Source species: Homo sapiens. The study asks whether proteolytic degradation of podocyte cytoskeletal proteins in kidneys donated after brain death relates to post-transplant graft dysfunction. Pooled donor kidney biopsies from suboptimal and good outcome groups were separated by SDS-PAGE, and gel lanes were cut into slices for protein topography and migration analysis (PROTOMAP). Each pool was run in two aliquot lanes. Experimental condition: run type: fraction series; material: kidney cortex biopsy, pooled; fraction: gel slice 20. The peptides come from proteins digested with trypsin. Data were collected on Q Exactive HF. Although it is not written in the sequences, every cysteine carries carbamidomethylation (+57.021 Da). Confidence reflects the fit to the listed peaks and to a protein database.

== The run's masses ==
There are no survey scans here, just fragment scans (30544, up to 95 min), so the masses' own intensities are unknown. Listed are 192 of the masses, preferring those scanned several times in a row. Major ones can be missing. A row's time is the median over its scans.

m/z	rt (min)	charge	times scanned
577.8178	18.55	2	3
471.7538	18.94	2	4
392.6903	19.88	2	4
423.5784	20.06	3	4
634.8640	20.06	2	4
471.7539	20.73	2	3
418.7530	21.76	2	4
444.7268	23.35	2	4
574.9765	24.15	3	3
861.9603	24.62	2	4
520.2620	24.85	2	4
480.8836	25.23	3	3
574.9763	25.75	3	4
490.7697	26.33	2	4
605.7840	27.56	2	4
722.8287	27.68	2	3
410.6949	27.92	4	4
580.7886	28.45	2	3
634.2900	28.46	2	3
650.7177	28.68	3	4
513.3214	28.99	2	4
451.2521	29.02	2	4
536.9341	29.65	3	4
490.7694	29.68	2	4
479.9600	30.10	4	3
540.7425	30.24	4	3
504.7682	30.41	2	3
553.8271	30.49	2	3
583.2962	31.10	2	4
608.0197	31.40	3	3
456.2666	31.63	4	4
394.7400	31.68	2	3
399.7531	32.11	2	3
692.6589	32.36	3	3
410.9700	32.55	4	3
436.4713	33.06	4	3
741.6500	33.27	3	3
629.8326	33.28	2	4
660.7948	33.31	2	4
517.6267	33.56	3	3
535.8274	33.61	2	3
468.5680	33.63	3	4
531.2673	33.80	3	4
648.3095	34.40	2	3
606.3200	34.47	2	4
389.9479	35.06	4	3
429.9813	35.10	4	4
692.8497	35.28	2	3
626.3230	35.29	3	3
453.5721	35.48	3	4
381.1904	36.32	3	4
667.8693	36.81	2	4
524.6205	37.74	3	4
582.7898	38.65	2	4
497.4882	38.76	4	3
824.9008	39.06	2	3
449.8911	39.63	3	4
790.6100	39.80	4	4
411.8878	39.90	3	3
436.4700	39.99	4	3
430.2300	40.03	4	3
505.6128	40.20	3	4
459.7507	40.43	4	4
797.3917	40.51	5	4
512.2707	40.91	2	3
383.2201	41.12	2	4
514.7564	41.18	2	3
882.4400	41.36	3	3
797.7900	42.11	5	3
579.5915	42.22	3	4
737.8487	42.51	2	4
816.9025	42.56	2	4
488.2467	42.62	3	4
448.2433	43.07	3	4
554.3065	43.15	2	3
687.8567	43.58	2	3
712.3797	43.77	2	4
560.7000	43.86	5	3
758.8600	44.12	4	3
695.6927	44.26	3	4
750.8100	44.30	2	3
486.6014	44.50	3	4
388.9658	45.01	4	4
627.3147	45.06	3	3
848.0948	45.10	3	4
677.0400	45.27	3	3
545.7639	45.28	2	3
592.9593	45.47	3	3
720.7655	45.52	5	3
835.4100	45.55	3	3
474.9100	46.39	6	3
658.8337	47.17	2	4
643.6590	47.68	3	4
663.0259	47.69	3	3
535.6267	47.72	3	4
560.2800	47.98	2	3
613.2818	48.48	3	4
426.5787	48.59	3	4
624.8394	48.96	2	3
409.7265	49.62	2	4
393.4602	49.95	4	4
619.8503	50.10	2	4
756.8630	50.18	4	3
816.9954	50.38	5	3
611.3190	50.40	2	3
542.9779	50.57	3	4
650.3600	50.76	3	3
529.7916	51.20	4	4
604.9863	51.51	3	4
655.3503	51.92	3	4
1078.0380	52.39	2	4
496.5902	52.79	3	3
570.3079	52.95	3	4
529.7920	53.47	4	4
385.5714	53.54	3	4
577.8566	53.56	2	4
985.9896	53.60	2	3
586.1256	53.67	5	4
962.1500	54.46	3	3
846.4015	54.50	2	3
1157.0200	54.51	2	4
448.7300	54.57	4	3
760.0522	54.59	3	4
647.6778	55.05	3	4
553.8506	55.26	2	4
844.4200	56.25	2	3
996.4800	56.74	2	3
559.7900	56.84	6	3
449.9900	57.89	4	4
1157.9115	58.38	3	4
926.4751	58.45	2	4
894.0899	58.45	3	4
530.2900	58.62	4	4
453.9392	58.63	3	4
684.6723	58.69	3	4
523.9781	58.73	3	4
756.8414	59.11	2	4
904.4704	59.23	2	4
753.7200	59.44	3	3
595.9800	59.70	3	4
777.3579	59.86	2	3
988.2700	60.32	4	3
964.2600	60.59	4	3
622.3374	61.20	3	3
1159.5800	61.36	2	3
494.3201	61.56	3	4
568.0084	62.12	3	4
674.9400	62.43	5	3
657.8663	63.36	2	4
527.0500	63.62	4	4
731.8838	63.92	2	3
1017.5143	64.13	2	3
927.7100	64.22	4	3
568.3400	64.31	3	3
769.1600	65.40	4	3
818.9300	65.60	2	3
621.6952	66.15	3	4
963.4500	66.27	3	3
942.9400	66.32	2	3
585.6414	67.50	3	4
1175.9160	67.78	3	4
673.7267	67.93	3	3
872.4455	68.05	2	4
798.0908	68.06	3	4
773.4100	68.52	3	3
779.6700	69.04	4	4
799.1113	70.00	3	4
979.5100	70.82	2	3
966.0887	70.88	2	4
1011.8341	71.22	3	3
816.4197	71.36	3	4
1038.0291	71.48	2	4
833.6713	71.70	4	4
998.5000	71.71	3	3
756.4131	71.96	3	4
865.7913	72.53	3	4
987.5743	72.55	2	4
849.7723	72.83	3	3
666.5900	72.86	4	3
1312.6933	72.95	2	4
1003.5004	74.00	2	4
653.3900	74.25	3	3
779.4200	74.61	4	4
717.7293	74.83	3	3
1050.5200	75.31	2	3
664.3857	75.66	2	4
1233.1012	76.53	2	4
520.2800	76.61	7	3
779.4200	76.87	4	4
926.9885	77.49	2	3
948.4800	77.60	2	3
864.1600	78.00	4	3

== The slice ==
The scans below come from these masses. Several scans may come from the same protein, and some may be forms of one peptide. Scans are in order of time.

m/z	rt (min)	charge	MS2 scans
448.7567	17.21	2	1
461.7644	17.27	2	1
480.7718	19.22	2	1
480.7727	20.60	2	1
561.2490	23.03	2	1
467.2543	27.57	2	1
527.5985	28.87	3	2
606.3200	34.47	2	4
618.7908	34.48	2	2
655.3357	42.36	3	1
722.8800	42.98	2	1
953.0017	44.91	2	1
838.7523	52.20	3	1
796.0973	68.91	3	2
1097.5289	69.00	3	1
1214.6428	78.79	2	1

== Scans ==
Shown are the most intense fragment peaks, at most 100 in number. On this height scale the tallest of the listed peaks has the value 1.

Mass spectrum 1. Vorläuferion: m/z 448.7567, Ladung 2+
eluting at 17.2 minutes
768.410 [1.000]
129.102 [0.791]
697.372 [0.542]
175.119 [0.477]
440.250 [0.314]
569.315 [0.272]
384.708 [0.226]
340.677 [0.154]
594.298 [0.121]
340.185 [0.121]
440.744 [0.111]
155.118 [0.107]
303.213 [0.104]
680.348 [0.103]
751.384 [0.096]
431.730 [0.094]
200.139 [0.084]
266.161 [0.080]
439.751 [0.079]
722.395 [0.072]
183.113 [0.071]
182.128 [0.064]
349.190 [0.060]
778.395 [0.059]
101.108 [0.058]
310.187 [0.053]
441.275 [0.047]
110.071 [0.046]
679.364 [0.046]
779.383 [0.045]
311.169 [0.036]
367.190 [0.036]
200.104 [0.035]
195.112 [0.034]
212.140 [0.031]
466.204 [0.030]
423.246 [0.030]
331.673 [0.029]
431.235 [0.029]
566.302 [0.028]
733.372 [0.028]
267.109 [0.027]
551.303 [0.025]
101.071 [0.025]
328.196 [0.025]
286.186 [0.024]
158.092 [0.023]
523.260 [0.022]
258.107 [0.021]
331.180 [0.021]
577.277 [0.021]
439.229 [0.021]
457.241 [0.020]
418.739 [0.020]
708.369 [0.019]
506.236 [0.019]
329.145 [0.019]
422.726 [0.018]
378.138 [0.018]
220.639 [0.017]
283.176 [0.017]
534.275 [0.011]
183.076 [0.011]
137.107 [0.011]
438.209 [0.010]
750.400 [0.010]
Fragment ions: 175.119 = y1, 303.213 = y2, 569.315 = y4, 697.372 = y5, 349.190 = y5^2, 768.410 = y6, 384.708 = y6^2, 200.139 = b2, 328.196 = b3, 457.241 = b4, 594.298 = b5, 722.395 = b6, 158.092 = y1-17, 286.186 = y2-17, 423.246 = y3-17, 551.303 = y4-18, 679.364 = y5-18, 680.348 = y5-17, 340.185 = y5-18^2, 340.677 = y5-17^2, 750.400 = y6-18, 751.384 = y6-17, 182.128 = b2-18, 183.113 = b2-17, 310.187 = b3-18, 311.169 = b3-17, 439.229 = b4-18, 577.277 = b5-17, 101.108 = a1, 566.302 = a5, 439.751 = precursor-18^2, 200.104 = int AQ, 258.107 = int QE, 266.161 = int HK, 267.109 = int EH, 329.145 = int AQE, 466.204 = int AQEH, 523.260 = int QEHK, 101.071 = immonium Q, 110.071 = immonium H
Proposed peptide: KAQEHKR, probability 99%
From: Transgelin (TAGLN, Q01995)

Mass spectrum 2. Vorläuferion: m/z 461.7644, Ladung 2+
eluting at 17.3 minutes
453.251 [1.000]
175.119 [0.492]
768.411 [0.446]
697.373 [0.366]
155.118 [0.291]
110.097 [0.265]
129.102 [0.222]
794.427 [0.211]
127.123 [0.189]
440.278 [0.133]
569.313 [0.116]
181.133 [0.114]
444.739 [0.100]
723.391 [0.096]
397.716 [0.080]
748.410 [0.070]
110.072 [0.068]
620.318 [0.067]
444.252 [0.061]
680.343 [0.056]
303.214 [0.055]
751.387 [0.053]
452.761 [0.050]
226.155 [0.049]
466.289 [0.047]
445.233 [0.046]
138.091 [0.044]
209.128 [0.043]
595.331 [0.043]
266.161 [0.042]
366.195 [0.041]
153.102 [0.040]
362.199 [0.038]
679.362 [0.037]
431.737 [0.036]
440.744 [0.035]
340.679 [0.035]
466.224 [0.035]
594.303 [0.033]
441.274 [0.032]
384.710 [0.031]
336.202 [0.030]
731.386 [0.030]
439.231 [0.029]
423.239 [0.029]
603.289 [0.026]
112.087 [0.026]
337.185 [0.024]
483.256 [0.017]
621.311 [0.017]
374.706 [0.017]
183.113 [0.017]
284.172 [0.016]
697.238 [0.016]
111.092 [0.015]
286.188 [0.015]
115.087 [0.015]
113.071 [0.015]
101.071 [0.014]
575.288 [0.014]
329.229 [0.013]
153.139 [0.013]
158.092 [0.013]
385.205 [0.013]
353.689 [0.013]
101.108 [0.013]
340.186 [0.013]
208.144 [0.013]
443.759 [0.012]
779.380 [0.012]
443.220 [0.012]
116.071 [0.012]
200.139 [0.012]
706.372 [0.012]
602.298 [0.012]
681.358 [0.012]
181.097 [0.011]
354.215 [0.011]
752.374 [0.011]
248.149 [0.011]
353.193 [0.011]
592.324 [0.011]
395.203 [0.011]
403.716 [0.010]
Relative to scan 1, the neutral mass is about 26.02 Da heavier. Shared peaks include scan 1's y1, y2, y4, y5, y6 and y6^2. Moved by the same mass: that scan's b2 to 226.155, b3 to 354.215, b4 to 483.256, b5 to 620.318, b6 to 748.410.
Fragment ions: 175.119 = y1, 303.214 = y2, 569.313 = y4, 697.373 = y5, 768.411 = y6, 384.710 = y6^2, 155.118 = b1, 226.155 = b2, 354.215 = b3, 483.256 = b4, 620.318 = b5, 748.410 = b6, 374.706 = b6^2, 158.092 = y1-17, 286.188 = y2-17, 679.362 = y5-18, 680.343 = y5-17, 340.186 = y5-18^2, 340.679 = y5-17^2, 751.387 = y6-17, 208.144 = b2-18, 209.128 = b2-17, 336.202 = b3-18, 337.185 = b3-17, 602.298 = b5-18, 603.289 = b5-17, 731.386 = b6-17, 366.195 = b6-17^2, 127.123 = a1, 452.761 = precursor-18^2, 453.251 = precursor-17^2, 266.161 = int HK, 395.203 = int EHK, 101.071 = immonium Q, 101.108 = immonium K, 110.072 = immonium H, 112.087 = immonium R-17
Proposed peptide: (+26.02)-KAQEHKR, probability 90%
From: Transgelin (TAGLN, Q01995)

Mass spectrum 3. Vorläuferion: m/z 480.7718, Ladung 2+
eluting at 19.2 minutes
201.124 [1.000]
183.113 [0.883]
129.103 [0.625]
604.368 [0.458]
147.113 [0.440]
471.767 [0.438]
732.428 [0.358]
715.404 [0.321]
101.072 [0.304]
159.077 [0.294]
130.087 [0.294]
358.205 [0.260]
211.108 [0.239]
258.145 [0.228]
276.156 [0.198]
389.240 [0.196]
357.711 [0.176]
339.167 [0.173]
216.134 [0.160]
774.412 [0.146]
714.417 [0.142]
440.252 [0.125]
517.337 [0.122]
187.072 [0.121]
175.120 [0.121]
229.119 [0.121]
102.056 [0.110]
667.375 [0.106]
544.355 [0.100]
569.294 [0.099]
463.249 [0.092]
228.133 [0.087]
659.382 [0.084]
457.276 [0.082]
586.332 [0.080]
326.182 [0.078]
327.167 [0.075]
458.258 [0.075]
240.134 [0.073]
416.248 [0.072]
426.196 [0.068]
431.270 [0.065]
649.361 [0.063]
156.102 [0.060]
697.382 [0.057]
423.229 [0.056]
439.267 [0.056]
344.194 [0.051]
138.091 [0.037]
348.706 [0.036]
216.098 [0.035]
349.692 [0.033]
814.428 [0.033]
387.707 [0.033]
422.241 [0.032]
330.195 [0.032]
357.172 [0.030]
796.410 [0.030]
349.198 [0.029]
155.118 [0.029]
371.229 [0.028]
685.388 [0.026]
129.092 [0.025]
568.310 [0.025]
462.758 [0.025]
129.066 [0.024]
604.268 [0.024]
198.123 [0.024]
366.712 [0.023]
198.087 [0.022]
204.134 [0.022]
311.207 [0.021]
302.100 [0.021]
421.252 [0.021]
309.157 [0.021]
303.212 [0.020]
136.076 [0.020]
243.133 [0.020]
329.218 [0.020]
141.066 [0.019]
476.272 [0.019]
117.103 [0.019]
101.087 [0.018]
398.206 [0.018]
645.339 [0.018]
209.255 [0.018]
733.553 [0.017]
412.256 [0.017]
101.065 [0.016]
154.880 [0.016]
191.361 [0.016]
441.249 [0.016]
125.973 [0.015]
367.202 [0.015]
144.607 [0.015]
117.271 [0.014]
Fragment ions: 147.113 = y1, 276.156 = y2, 389.240 = y3, 517.337 = y4, 604.368 = y5, 732.428 = y6, 366.712 = y6^2, 416.248 = y7^2, 229.119 = b2, 685.388 = b6, 814.428 = b7, 129.103 = y1-18, 130.087 = y1-17, 258.145 = y2-18, 371.229 = y3-18, 714.417 = y6-18, 715.404 = y6-17, 357.711 = y6-18^2, 358.205 = y6-17^2, 211.108 = b2-18, 339.167 = b3-18, 426.196 = b4-18, 667.375 = b6-18, 102.056 = a1, 201.124 = a2, 471.767 = precursor-18^2, 198.087 = int QS-18, 198.123 = int SK-18, 216.098 = int QS, 216.134 = int SK, 228.133 = int VQ, 243.133 = int IE, 311.207 = int SKI-18, 326.182 = int QSK-18, 329.218 = int SKI, 344.194 = int QSK, 457.276 = int QSKI, 101.072 = immonium Q
Proposed peptide: EVQSKIEK, probability 99%
From: Transgelin (TAGLN, Q01995)

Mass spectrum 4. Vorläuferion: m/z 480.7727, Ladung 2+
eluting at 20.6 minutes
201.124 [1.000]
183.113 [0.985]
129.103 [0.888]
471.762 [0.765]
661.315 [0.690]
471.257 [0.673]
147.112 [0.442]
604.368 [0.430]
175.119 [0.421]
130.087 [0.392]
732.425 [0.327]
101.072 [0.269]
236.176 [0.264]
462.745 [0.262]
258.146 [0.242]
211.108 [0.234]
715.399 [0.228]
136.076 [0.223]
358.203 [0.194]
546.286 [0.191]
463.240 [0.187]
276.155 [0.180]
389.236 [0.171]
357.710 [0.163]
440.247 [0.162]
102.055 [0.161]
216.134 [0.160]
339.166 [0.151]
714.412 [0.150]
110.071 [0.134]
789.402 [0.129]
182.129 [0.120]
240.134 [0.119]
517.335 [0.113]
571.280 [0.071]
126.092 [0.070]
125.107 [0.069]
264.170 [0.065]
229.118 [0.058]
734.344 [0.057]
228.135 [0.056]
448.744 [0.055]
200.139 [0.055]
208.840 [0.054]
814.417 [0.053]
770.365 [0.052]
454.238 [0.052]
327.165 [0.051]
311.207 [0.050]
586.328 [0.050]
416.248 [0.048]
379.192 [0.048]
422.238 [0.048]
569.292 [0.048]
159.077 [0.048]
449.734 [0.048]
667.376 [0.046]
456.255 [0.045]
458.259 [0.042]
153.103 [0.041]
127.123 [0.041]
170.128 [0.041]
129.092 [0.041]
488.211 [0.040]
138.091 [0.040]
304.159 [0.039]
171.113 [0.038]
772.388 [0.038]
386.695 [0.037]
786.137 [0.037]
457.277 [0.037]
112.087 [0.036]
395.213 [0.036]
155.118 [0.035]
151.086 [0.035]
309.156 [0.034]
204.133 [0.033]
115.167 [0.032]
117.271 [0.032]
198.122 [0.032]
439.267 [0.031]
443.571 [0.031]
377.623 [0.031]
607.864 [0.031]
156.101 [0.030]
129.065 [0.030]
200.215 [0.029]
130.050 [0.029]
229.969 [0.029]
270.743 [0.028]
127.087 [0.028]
Same precursor as scan 3. Shared peaks include scan 3's b7, y1, y2, y3, y4, y5, y6 and y7^2.
Fragment ions: 147.112 = y1, 276.155 = y2, 389.236 = y3, 517.335 = y4, 604.368 = y5, 732.425 = y6, 416.248 = y7^2, 229.118 = b2, 814.417 = b7, 129.103 = y1-18, 130.087 = y1-17, 258.146 = y2-18, 714.412 = y6-18, 715.399 = y6-17, 357.710 = y6-18^2, 358.203 = y6-17^2, 211.108 = b2-18, 339.166 = b3-18, 667.376 = b6-18, 102.055 = a1, 201.124 = a2, 471.762 = precursor-18^2, 198.122 = int SK-18, 200.139 = int VQ-28, 216.134 = int SK, 228.135 = int VQ, 457.277 = int QSKI, 458.259 = int SKIE, 101.072 = immonium Q
Proposed peptide: EVQSKIEK, probability 99%
From: Transgelin (TAGLN, Q01995)

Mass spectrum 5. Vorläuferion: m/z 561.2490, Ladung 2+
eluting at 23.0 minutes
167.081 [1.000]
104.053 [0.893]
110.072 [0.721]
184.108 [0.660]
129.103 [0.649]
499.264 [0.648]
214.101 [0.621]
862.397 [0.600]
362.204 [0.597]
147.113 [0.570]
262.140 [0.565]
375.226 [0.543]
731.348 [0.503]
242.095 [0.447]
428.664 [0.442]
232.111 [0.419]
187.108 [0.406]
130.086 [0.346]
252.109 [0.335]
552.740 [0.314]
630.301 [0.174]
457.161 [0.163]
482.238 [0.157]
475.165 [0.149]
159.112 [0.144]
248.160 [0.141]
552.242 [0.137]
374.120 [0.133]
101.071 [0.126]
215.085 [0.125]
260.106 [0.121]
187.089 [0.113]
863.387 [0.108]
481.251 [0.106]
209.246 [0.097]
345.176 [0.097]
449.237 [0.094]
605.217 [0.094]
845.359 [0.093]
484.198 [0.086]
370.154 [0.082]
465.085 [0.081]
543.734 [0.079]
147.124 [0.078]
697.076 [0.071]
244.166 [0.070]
Fragment ions: 147.113 = y1, 248.160 = y2, 362.204 = y3, 499.264 = y4, 630.301 = y5, 731.348 = y6, 862.397 = y7, 260.106 = b2, 129.103 = y1-18, 130.086 = y1-17, 345.176 = y3-17, 481.251 = y4-18, 482.238 = y4-17, 845.359 = y7-17, 242.095 = b2-18, 374.120 = b3-17, 475.165 = b4-17, 605.217 = b5-18, 428.664 = b7-18^2, 101.071 = a1, 232.111 = a2, 552.242 = precursor-18^2, 552.740 = precursor-17^2, 252.109 = int HN, 370.154 = int TMH, 484.198 = int TMHN, 104.053 = immonium M, 110.072 = immonium H
Proposed peptide: QMMTMHNTK, probability 99%
From: ATP synthase F(0) complex subunit a (MT-ATP6, P00846)

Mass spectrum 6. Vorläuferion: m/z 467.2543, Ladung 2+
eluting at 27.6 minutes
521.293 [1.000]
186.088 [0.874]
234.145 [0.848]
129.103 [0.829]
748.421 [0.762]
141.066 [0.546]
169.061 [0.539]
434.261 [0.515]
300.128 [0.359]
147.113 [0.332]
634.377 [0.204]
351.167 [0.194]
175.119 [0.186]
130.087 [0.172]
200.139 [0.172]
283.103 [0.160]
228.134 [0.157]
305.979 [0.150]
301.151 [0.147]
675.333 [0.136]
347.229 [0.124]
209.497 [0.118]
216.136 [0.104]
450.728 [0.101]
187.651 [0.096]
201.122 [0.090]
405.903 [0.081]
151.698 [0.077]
Fragment ions: 147.113 = y1, 234.145 = y2, 347.229 = y3, 434.261 = y4, 521.293 = y5, 634.377 = y6, 748.421 = y7, 186.088 = b2, 300.128 = b3, 129.103 = y1-18, 130.087 = y1-17, 216.136 = y2-18, 169.061 = b2-17, 283.103 = b3-17, 200.139 = int NL-28, 201.122 = int LS, 228.134 = int NL
Proposed peptide: ANNLSSLSK, probability 99%
From: Vesicle-trafficking protein SEC22b (SEC22B, O75396)

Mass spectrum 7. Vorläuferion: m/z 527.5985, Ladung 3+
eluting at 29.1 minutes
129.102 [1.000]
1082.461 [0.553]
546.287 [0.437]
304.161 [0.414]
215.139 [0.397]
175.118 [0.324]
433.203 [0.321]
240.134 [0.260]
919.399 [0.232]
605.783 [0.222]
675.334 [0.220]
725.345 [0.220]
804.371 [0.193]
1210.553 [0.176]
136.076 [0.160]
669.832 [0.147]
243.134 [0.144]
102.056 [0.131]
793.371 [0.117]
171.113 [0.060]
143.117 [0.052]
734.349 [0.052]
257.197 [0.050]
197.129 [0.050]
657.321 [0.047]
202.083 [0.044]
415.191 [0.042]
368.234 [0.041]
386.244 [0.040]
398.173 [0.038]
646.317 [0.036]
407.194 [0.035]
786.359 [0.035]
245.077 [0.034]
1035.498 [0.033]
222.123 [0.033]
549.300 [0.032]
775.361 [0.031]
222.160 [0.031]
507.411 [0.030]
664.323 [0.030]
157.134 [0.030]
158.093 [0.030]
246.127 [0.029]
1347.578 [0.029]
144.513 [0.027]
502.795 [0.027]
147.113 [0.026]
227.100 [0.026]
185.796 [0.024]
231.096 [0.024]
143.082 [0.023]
Fragment ions: 175.118 = y1, 304.161 = y2, 433.203 = y3, 546.287 = y4, 675.334 = y5, 804.371 = y6, 919.399 = y7, 1082.461 = y8, 1210.553 = y9, 605.783 = y9^2, 669.832 = y10^2, 734.349 = y11^2, 243.134 = b2, 1035.498 = b8, 158.093 = y1-17, 415.191 = y3-18, 657.321 = y5-18, 786.359 = y6-18, 725.345 = y11-18^2, 215.139 = a2, 245.077 = int DE, 257.197 = int KK, 407.194 = int KYD, 549.300 = int EKKY, 102.056 = immonium E, 136.076 = immonium Y
Proposed peptide: IEKKYDEELEER, probability 99%
From: Transgelin (TAGLN, Q01995)

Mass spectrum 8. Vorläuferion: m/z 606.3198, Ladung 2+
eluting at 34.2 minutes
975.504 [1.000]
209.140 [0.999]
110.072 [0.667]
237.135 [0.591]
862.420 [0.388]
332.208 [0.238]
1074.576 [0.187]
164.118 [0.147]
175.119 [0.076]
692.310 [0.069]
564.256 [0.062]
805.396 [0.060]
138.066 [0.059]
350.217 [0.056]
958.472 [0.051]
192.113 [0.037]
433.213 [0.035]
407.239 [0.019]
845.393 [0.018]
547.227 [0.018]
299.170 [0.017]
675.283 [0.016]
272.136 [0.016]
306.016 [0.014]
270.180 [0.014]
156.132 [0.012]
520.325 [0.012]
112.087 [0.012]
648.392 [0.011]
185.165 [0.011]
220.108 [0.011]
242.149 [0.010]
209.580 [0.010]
Fragment ions: 175.119 = y1, 433.213 = y4, 564.256 = y5, 692.310 = y6, 805.396 = y7, 862.420 = y8, 975.504 = y9, 1074.576 = y10, 237.135 = b2, 350.217 = b3, 407.239 = b4, 520.325 = b5, 648.392 = b6, 272.136 = y2-17, 547.227 = y5-17, 675.283 = y6-17, 845.393 = y8-17, 958.472 = y9-17, 332.208 = b3-18, 209.140 = a2, 242.149 = int LQ, 270.180 = int VIG, 299.170 = int GLQ, 110.072 = immonium H, 112.087 = immonium R-17
Proposed peptide: HVIGLQMGSNR, probability 99%
From: Transgelin (TAGLN, Q01995)

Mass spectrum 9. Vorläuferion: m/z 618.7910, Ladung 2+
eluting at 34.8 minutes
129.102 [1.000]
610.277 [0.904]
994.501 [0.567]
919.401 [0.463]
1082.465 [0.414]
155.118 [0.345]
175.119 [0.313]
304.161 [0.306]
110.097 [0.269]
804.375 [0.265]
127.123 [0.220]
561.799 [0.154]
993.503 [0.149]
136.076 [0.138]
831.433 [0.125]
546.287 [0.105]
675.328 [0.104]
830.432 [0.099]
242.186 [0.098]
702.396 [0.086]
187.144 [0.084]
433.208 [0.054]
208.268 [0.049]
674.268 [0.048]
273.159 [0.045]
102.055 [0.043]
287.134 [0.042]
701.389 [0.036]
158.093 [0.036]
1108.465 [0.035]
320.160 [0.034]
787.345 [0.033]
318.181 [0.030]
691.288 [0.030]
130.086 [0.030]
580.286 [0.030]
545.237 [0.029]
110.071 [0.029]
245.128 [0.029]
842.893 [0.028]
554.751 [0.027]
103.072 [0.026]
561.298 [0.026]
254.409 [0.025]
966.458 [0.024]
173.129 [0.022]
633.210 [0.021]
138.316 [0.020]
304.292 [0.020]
Compared with scan 7, this peptide measures about 344.21 Da lighter. Recurring here: that scan's y1, y2, y4, y5, y7 and y8. Shifted by that mass: that scan's b8 to 691.288 (b5 here).
Fragment ions: 175.119 = y1, 304.161 = y2, 546.287 = y4, 675.328 = y5, 919.401 = y7, 1082.465 = y8, 155.118 = b1, 318.181 = b2, 433.208 = b3, 691.288 = b5, 804.375 = b6, 158.093 = y1-17, 287.134 = y2-17, 674.268 = b5-17, 787.345 = b6-17, 127.123 = a1, 610.277 = precursor-17^2, 102.055 = immonium E, 136.076 = immonium Y
Proposed peptide: (+26.02)-KYDEELEER, probability 90%
From: Transgelin (TAGLN, Q01995)

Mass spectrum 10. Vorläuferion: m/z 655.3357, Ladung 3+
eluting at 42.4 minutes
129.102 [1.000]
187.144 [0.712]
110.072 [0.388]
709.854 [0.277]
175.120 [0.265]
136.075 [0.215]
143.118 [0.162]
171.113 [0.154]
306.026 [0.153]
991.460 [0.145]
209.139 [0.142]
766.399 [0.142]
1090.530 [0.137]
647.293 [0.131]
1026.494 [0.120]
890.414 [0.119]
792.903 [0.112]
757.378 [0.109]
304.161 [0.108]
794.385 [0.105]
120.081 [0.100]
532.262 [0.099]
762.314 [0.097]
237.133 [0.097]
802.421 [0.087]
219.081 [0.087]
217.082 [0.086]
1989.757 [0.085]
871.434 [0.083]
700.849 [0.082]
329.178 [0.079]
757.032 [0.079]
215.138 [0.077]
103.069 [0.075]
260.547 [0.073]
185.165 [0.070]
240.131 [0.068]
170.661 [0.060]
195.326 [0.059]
Fragment ions: 175.120 = y1, 532.262 = y4, 647.293 = y5, 762.314 = y6, 890.414 = y7, 991.460 = y8, 1090.530 = y9, 709.854 = y13^2, 766.399 = y14^2, 215.138 = b2, 700.849 = y13-18^2, 757.378 = y14-18^2, 792.903 = y15-18^2, 187.144 = a2, 143.118 = int LG-28, 171.113 = int LG, 219.081 = int M(+15.99)A, 110.072 = immonium H, 136.075 = immonium Y
Proposed peptide: TLM(+15.99)ALGSLAVTKN(+0.98)DGHYR, probability 99%
From: Transgelin (TAGLN, Q01995)

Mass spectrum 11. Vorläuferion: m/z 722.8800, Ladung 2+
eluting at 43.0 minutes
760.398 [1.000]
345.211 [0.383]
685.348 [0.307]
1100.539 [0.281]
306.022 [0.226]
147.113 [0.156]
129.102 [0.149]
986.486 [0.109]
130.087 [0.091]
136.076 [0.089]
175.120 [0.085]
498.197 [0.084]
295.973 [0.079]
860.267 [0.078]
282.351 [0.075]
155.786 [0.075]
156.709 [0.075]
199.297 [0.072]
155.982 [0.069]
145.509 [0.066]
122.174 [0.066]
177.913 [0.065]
Fragment ions: 147.113 = y1, 345.211 = y3, 685.348 = y6, 760.398 = b6, 986.486 = b8, 1100.539 = b9, 129.102 = y1-18, 130.087 = y1-17, 136.076 = immonium Y
Proposed peptide: (+26.02)-VRYSLDPENPTK, probability 30%
From: Large ribosomal subunit protein uL22 (RPL17, P18621), if the peptide is right

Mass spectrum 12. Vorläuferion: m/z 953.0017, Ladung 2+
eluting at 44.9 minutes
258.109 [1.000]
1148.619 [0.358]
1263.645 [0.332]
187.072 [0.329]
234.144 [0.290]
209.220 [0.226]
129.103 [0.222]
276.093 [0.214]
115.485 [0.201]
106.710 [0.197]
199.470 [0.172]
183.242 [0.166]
Fragment ions: 234.144 = y2, 1148.619 = y11, 1263.645 = y12, 187.072 = b2, 258.109 = b3, 129.103 = y1-18
Proposed peptide: GEALSALDSKANNLSSLSK, probability 90%
From: Vesicle-trafficking protein SEC22b (SEC22B, O75396)

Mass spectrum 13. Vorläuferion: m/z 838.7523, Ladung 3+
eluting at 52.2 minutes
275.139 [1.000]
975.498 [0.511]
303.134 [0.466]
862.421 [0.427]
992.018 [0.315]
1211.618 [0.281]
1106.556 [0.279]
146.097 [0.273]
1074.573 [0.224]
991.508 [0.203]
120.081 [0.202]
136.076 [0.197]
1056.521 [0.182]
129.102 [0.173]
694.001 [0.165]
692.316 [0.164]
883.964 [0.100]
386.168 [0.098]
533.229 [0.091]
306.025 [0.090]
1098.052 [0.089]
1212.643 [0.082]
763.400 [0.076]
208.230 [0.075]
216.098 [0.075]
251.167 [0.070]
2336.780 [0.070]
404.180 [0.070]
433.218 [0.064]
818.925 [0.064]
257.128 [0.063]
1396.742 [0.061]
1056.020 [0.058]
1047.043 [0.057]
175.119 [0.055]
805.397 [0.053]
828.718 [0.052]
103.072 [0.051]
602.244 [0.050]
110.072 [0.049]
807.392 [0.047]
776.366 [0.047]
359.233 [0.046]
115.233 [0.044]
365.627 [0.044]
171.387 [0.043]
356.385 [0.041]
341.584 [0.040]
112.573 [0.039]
Relative to scan 8, this peptide measures about 1302.61 Da heavier. Shared peaks include scan 8's y1, y4, y6, y7, y8, y9 and y10.
Fragment ions: 175.119 = y1, 433.218 = y4, 692.316 = y6, 805.397 = y7, 862.421 = y8, 975.498 = y9, 1074.573 = y10, 1211.618 = y11, 1396.742 = y13, 763.400 = y14^2, 883.964 = y16^2, 991.508 = y18^2, 1056.020 = y19^2, 1106.556 = y20^2, 303.134 = b2, 404.180 = b3, 533.229 = b4, 818.925 = y15-17^2, 1047.043 = y19-18^2, 1098.052 = y20-17^2, 386.168 = b3-18, 602.244 = b5-18, 275.139 = a2, 216.098 = int SQ, 110.072 = immonium H, 120.081 = immonium F, 992.018 = y18^2+i
Proposed peptide: (+26.02)-EFTESQLQEGKHVIGLQMGSNR, probability 90%
From: Transgelin (TAGLN, Q01995)

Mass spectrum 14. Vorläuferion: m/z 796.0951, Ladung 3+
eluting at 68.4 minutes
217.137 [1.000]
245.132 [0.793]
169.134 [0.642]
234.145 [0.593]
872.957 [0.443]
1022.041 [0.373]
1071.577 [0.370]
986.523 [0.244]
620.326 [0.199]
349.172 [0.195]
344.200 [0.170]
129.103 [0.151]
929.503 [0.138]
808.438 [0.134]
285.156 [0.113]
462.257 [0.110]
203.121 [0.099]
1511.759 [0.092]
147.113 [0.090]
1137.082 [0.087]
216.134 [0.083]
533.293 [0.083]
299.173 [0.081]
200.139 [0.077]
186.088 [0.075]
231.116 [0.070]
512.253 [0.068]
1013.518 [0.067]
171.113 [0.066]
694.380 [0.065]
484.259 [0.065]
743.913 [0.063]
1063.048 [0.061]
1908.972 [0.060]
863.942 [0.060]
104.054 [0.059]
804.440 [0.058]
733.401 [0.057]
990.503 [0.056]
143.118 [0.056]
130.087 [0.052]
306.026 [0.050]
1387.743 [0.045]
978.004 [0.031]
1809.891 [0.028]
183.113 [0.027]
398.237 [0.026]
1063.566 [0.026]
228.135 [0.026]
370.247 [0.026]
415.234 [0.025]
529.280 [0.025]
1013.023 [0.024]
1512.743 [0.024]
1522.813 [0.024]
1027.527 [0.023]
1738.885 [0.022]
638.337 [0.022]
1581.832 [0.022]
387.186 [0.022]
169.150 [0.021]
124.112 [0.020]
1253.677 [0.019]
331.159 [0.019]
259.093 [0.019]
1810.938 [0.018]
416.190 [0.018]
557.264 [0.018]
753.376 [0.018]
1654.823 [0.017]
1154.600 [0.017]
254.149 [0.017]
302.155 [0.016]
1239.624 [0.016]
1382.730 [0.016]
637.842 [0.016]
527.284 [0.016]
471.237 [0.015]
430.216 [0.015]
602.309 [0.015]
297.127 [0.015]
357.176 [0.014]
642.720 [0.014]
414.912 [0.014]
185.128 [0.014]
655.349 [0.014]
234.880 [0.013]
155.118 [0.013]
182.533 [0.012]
Fragment ions: 147.113 = y1, 234.145 = y2, 349.172 = y3, 462.257 = y4, 533.293 = y5, 620.326 = y6, 733.401 = y7, 804.440 = y8, 990.503 = y10, 637.842 = y12^2, 1387.743 = y13, 694.380 = y13^2, 743.913 = y14^2, 808.438 = y15^2, 872.957 = y16^2, 929.503 = y17^2, 986.523 = y18^2, 1022.041 = y19^2, 1071.577 = y20^2, 1137.082 = y21^2, 245.132 = b2, 344.200 = b3, 415.234 = b4, 529.280 = b5, 129.103 = y1-18, 130.087 = y1-17, 216.134 = y2-18, 331.159 = y3-18, 602.309 = y6-18, 302.155 = y6-17^2, 863.942 = y16-18^2, 978.004 = y18-17^2, 1013.023 = y19-18^2, 1013.518 = y19-17^2, 1063.048 = y20-17^2, 512.253 = b5-17, 217.137 = a2, 143.118 = int VA-28, 171.113 = int VA, 185.128 = int AL, 186.088 = int AN, 200.139 = int NI-28, 203.121 = int MV-28, 228.135 = int NI, 231.116 = int MV, 259.093 = int EE, 285.156 = int VAN, 299.173 = int ANI, 357.176 = int NIE, 387.186 = int SALD, 398.237 = int VANI, 104.054 = immonium M
Proposed peptide: IMVANIEEVLQRGEALSALDSK, probability 99%
From: Vesicle-trafficking protein SEC22b (SEC22B, O75396)

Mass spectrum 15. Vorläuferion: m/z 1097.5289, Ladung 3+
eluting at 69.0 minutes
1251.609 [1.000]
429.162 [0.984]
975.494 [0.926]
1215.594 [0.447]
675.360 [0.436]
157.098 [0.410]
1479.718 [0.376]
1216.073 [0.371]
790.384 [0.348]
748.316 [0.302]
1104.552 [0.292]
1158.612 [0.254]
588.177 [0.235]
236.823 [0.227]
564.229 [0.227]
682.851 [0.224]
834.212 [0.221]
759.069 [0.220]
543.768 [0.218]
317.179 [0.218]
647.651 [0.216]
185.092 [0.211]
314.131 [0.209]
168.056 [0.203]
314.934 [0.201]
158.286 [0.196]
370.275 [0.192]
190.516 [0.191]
Fragment ions: 675.360 = y6, 790.384 = y7, 975.494 = y9, 1104.552 = y10, 1251.609 = y11, 682.851 = y12^2, 1479.718 = y13, 1215.594 = y21^2, 185.092 = b2, 314.131 = b3, 429.162 = b4, 748.316 = b7, 543.768 = y10-18^2, 157.098 = a2
Proposed peptide: (+42.01)-AAEDYGVIKTDMFQTVDLFEGKDMAAVQR, probability 35%
From: Transgelin (TAGLN, Q01995), if the peptide is right

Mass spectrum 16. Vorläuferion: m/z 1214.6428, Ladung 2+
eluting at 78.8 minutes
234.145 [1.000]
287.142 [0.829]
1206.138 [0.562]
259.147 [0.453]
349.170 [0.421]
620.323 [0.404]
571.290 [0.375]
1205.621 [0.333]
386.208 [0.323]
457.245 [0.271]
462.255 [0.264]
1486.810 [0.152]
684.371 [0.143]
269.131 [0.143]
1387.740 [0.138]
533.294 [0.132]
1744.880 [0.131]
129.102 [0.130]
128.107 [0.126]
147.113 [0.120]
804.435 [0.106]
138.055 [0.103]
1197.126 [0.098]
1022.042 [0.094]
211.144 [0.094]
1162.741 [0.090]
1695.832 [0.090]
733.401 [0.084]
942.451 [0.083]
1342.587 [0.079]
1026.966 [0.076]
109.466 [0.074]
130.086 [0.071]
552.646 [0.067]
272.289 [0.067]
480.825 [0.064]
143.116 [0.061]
Relative to scan 14, the neutral mass is about 42.01 Da heavier. The peaks in common include scan 14's y3, y4, y5, y6, y7, y8, y13 and y19^2. Shifted by that mass: scan 14's b2 to 287.142, b3 to 386.208, b4 to 457.245, b5 to 571.290.
Fragment ions: 147.113 = y1, 234.145 = y2, 349.170 = y3, 462.255 = y4, 533.294 = y5, 620.323 = y6, 733.401 = y7, 804.435 = y8, 1387.740 = y13, 1486.810 = y14, 1744.880 = y16, 1022.042 = y19^2, 287.142 = b2, 386.208 = b3, 457.245 = b4, 571.290 = b5, 684.371 = b6, 942.451 = b8, 129.102 = y1-18, 130.086 = y1-17, 269.131 = b2-18, 259.147 = a2, 1205.621 = precursor-18^2, 1206.138 = precursor-17^2
Proposed peptide: (+26.02)-IM(+15.99)VANIEEVLQRGEALSALDSK, probability 90%
From: Vesicle-trafficking protein SEC22b (SEC22B, O75396)

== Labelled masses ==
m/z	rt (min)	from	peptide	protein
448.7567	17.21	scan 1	KAQEHKR	TAGLN
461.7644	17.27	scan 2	(+26.02)-KAQEHKR	TAGLN
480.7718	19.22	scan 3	EVQSKIEK	TAGLN
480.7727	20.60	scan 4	EVQSKIEK	TAGLN
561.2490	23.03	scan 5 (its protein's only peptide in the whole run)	QMMTMHNTK	MT-ATP6 (rests on one peptide)
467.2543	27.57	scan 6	ANNLSSLSK	SEC22B
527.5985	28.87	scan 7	IEKKYDEELEER	TAGLN
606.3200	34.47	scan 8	HVIGLQMGSNR	TAGLN
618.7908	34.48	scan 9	(+26.02)-KYDEELEER	TAGLN
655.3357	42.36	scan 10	TLM(+15.99)ALGSLAVTKN(+0.98)DGHYR	TAGLN
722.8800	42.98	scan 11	(+26.02)-VRYSLDPENPTK (only a guess)	RPL17, if the peptide is right
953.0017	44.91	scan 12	GEALSALDSKANNLSSLSK	SEC22B
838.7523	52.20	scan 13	(+26.02)-EFTESQLQEGKHVIGLQMGSNR	TAGLN
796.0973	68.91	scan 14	IMVANIEEVLQRGEALSALDSK	SEC22B
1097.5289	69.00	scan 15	(+42.01)-AAEDYGVIKTDMFQTVDLFEGKDMAAVQR (only a guess)	TAGLN, if the peptide is right
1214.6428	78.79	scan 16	(+26.02)-IM(+15.99)VANIEEVLQRGEALSALDSK	SEC22B

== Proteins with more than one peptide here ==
- Scans 1, 2, 3, 4, 7, 8, 9, 10 and 13: 7 peptides of Transgelin (TAGLN, Q01995). These scans cover residues 13-29, 129-146 and 155-183 of its 201 residues. Scan 15 may belong here too.
- Scans 6, 12, 14 and 16: 3 peptides of Vesicle-trafficking protein SEC22b (SEC22B, O75396). These scans cover residues 148-178 of its 215 residues.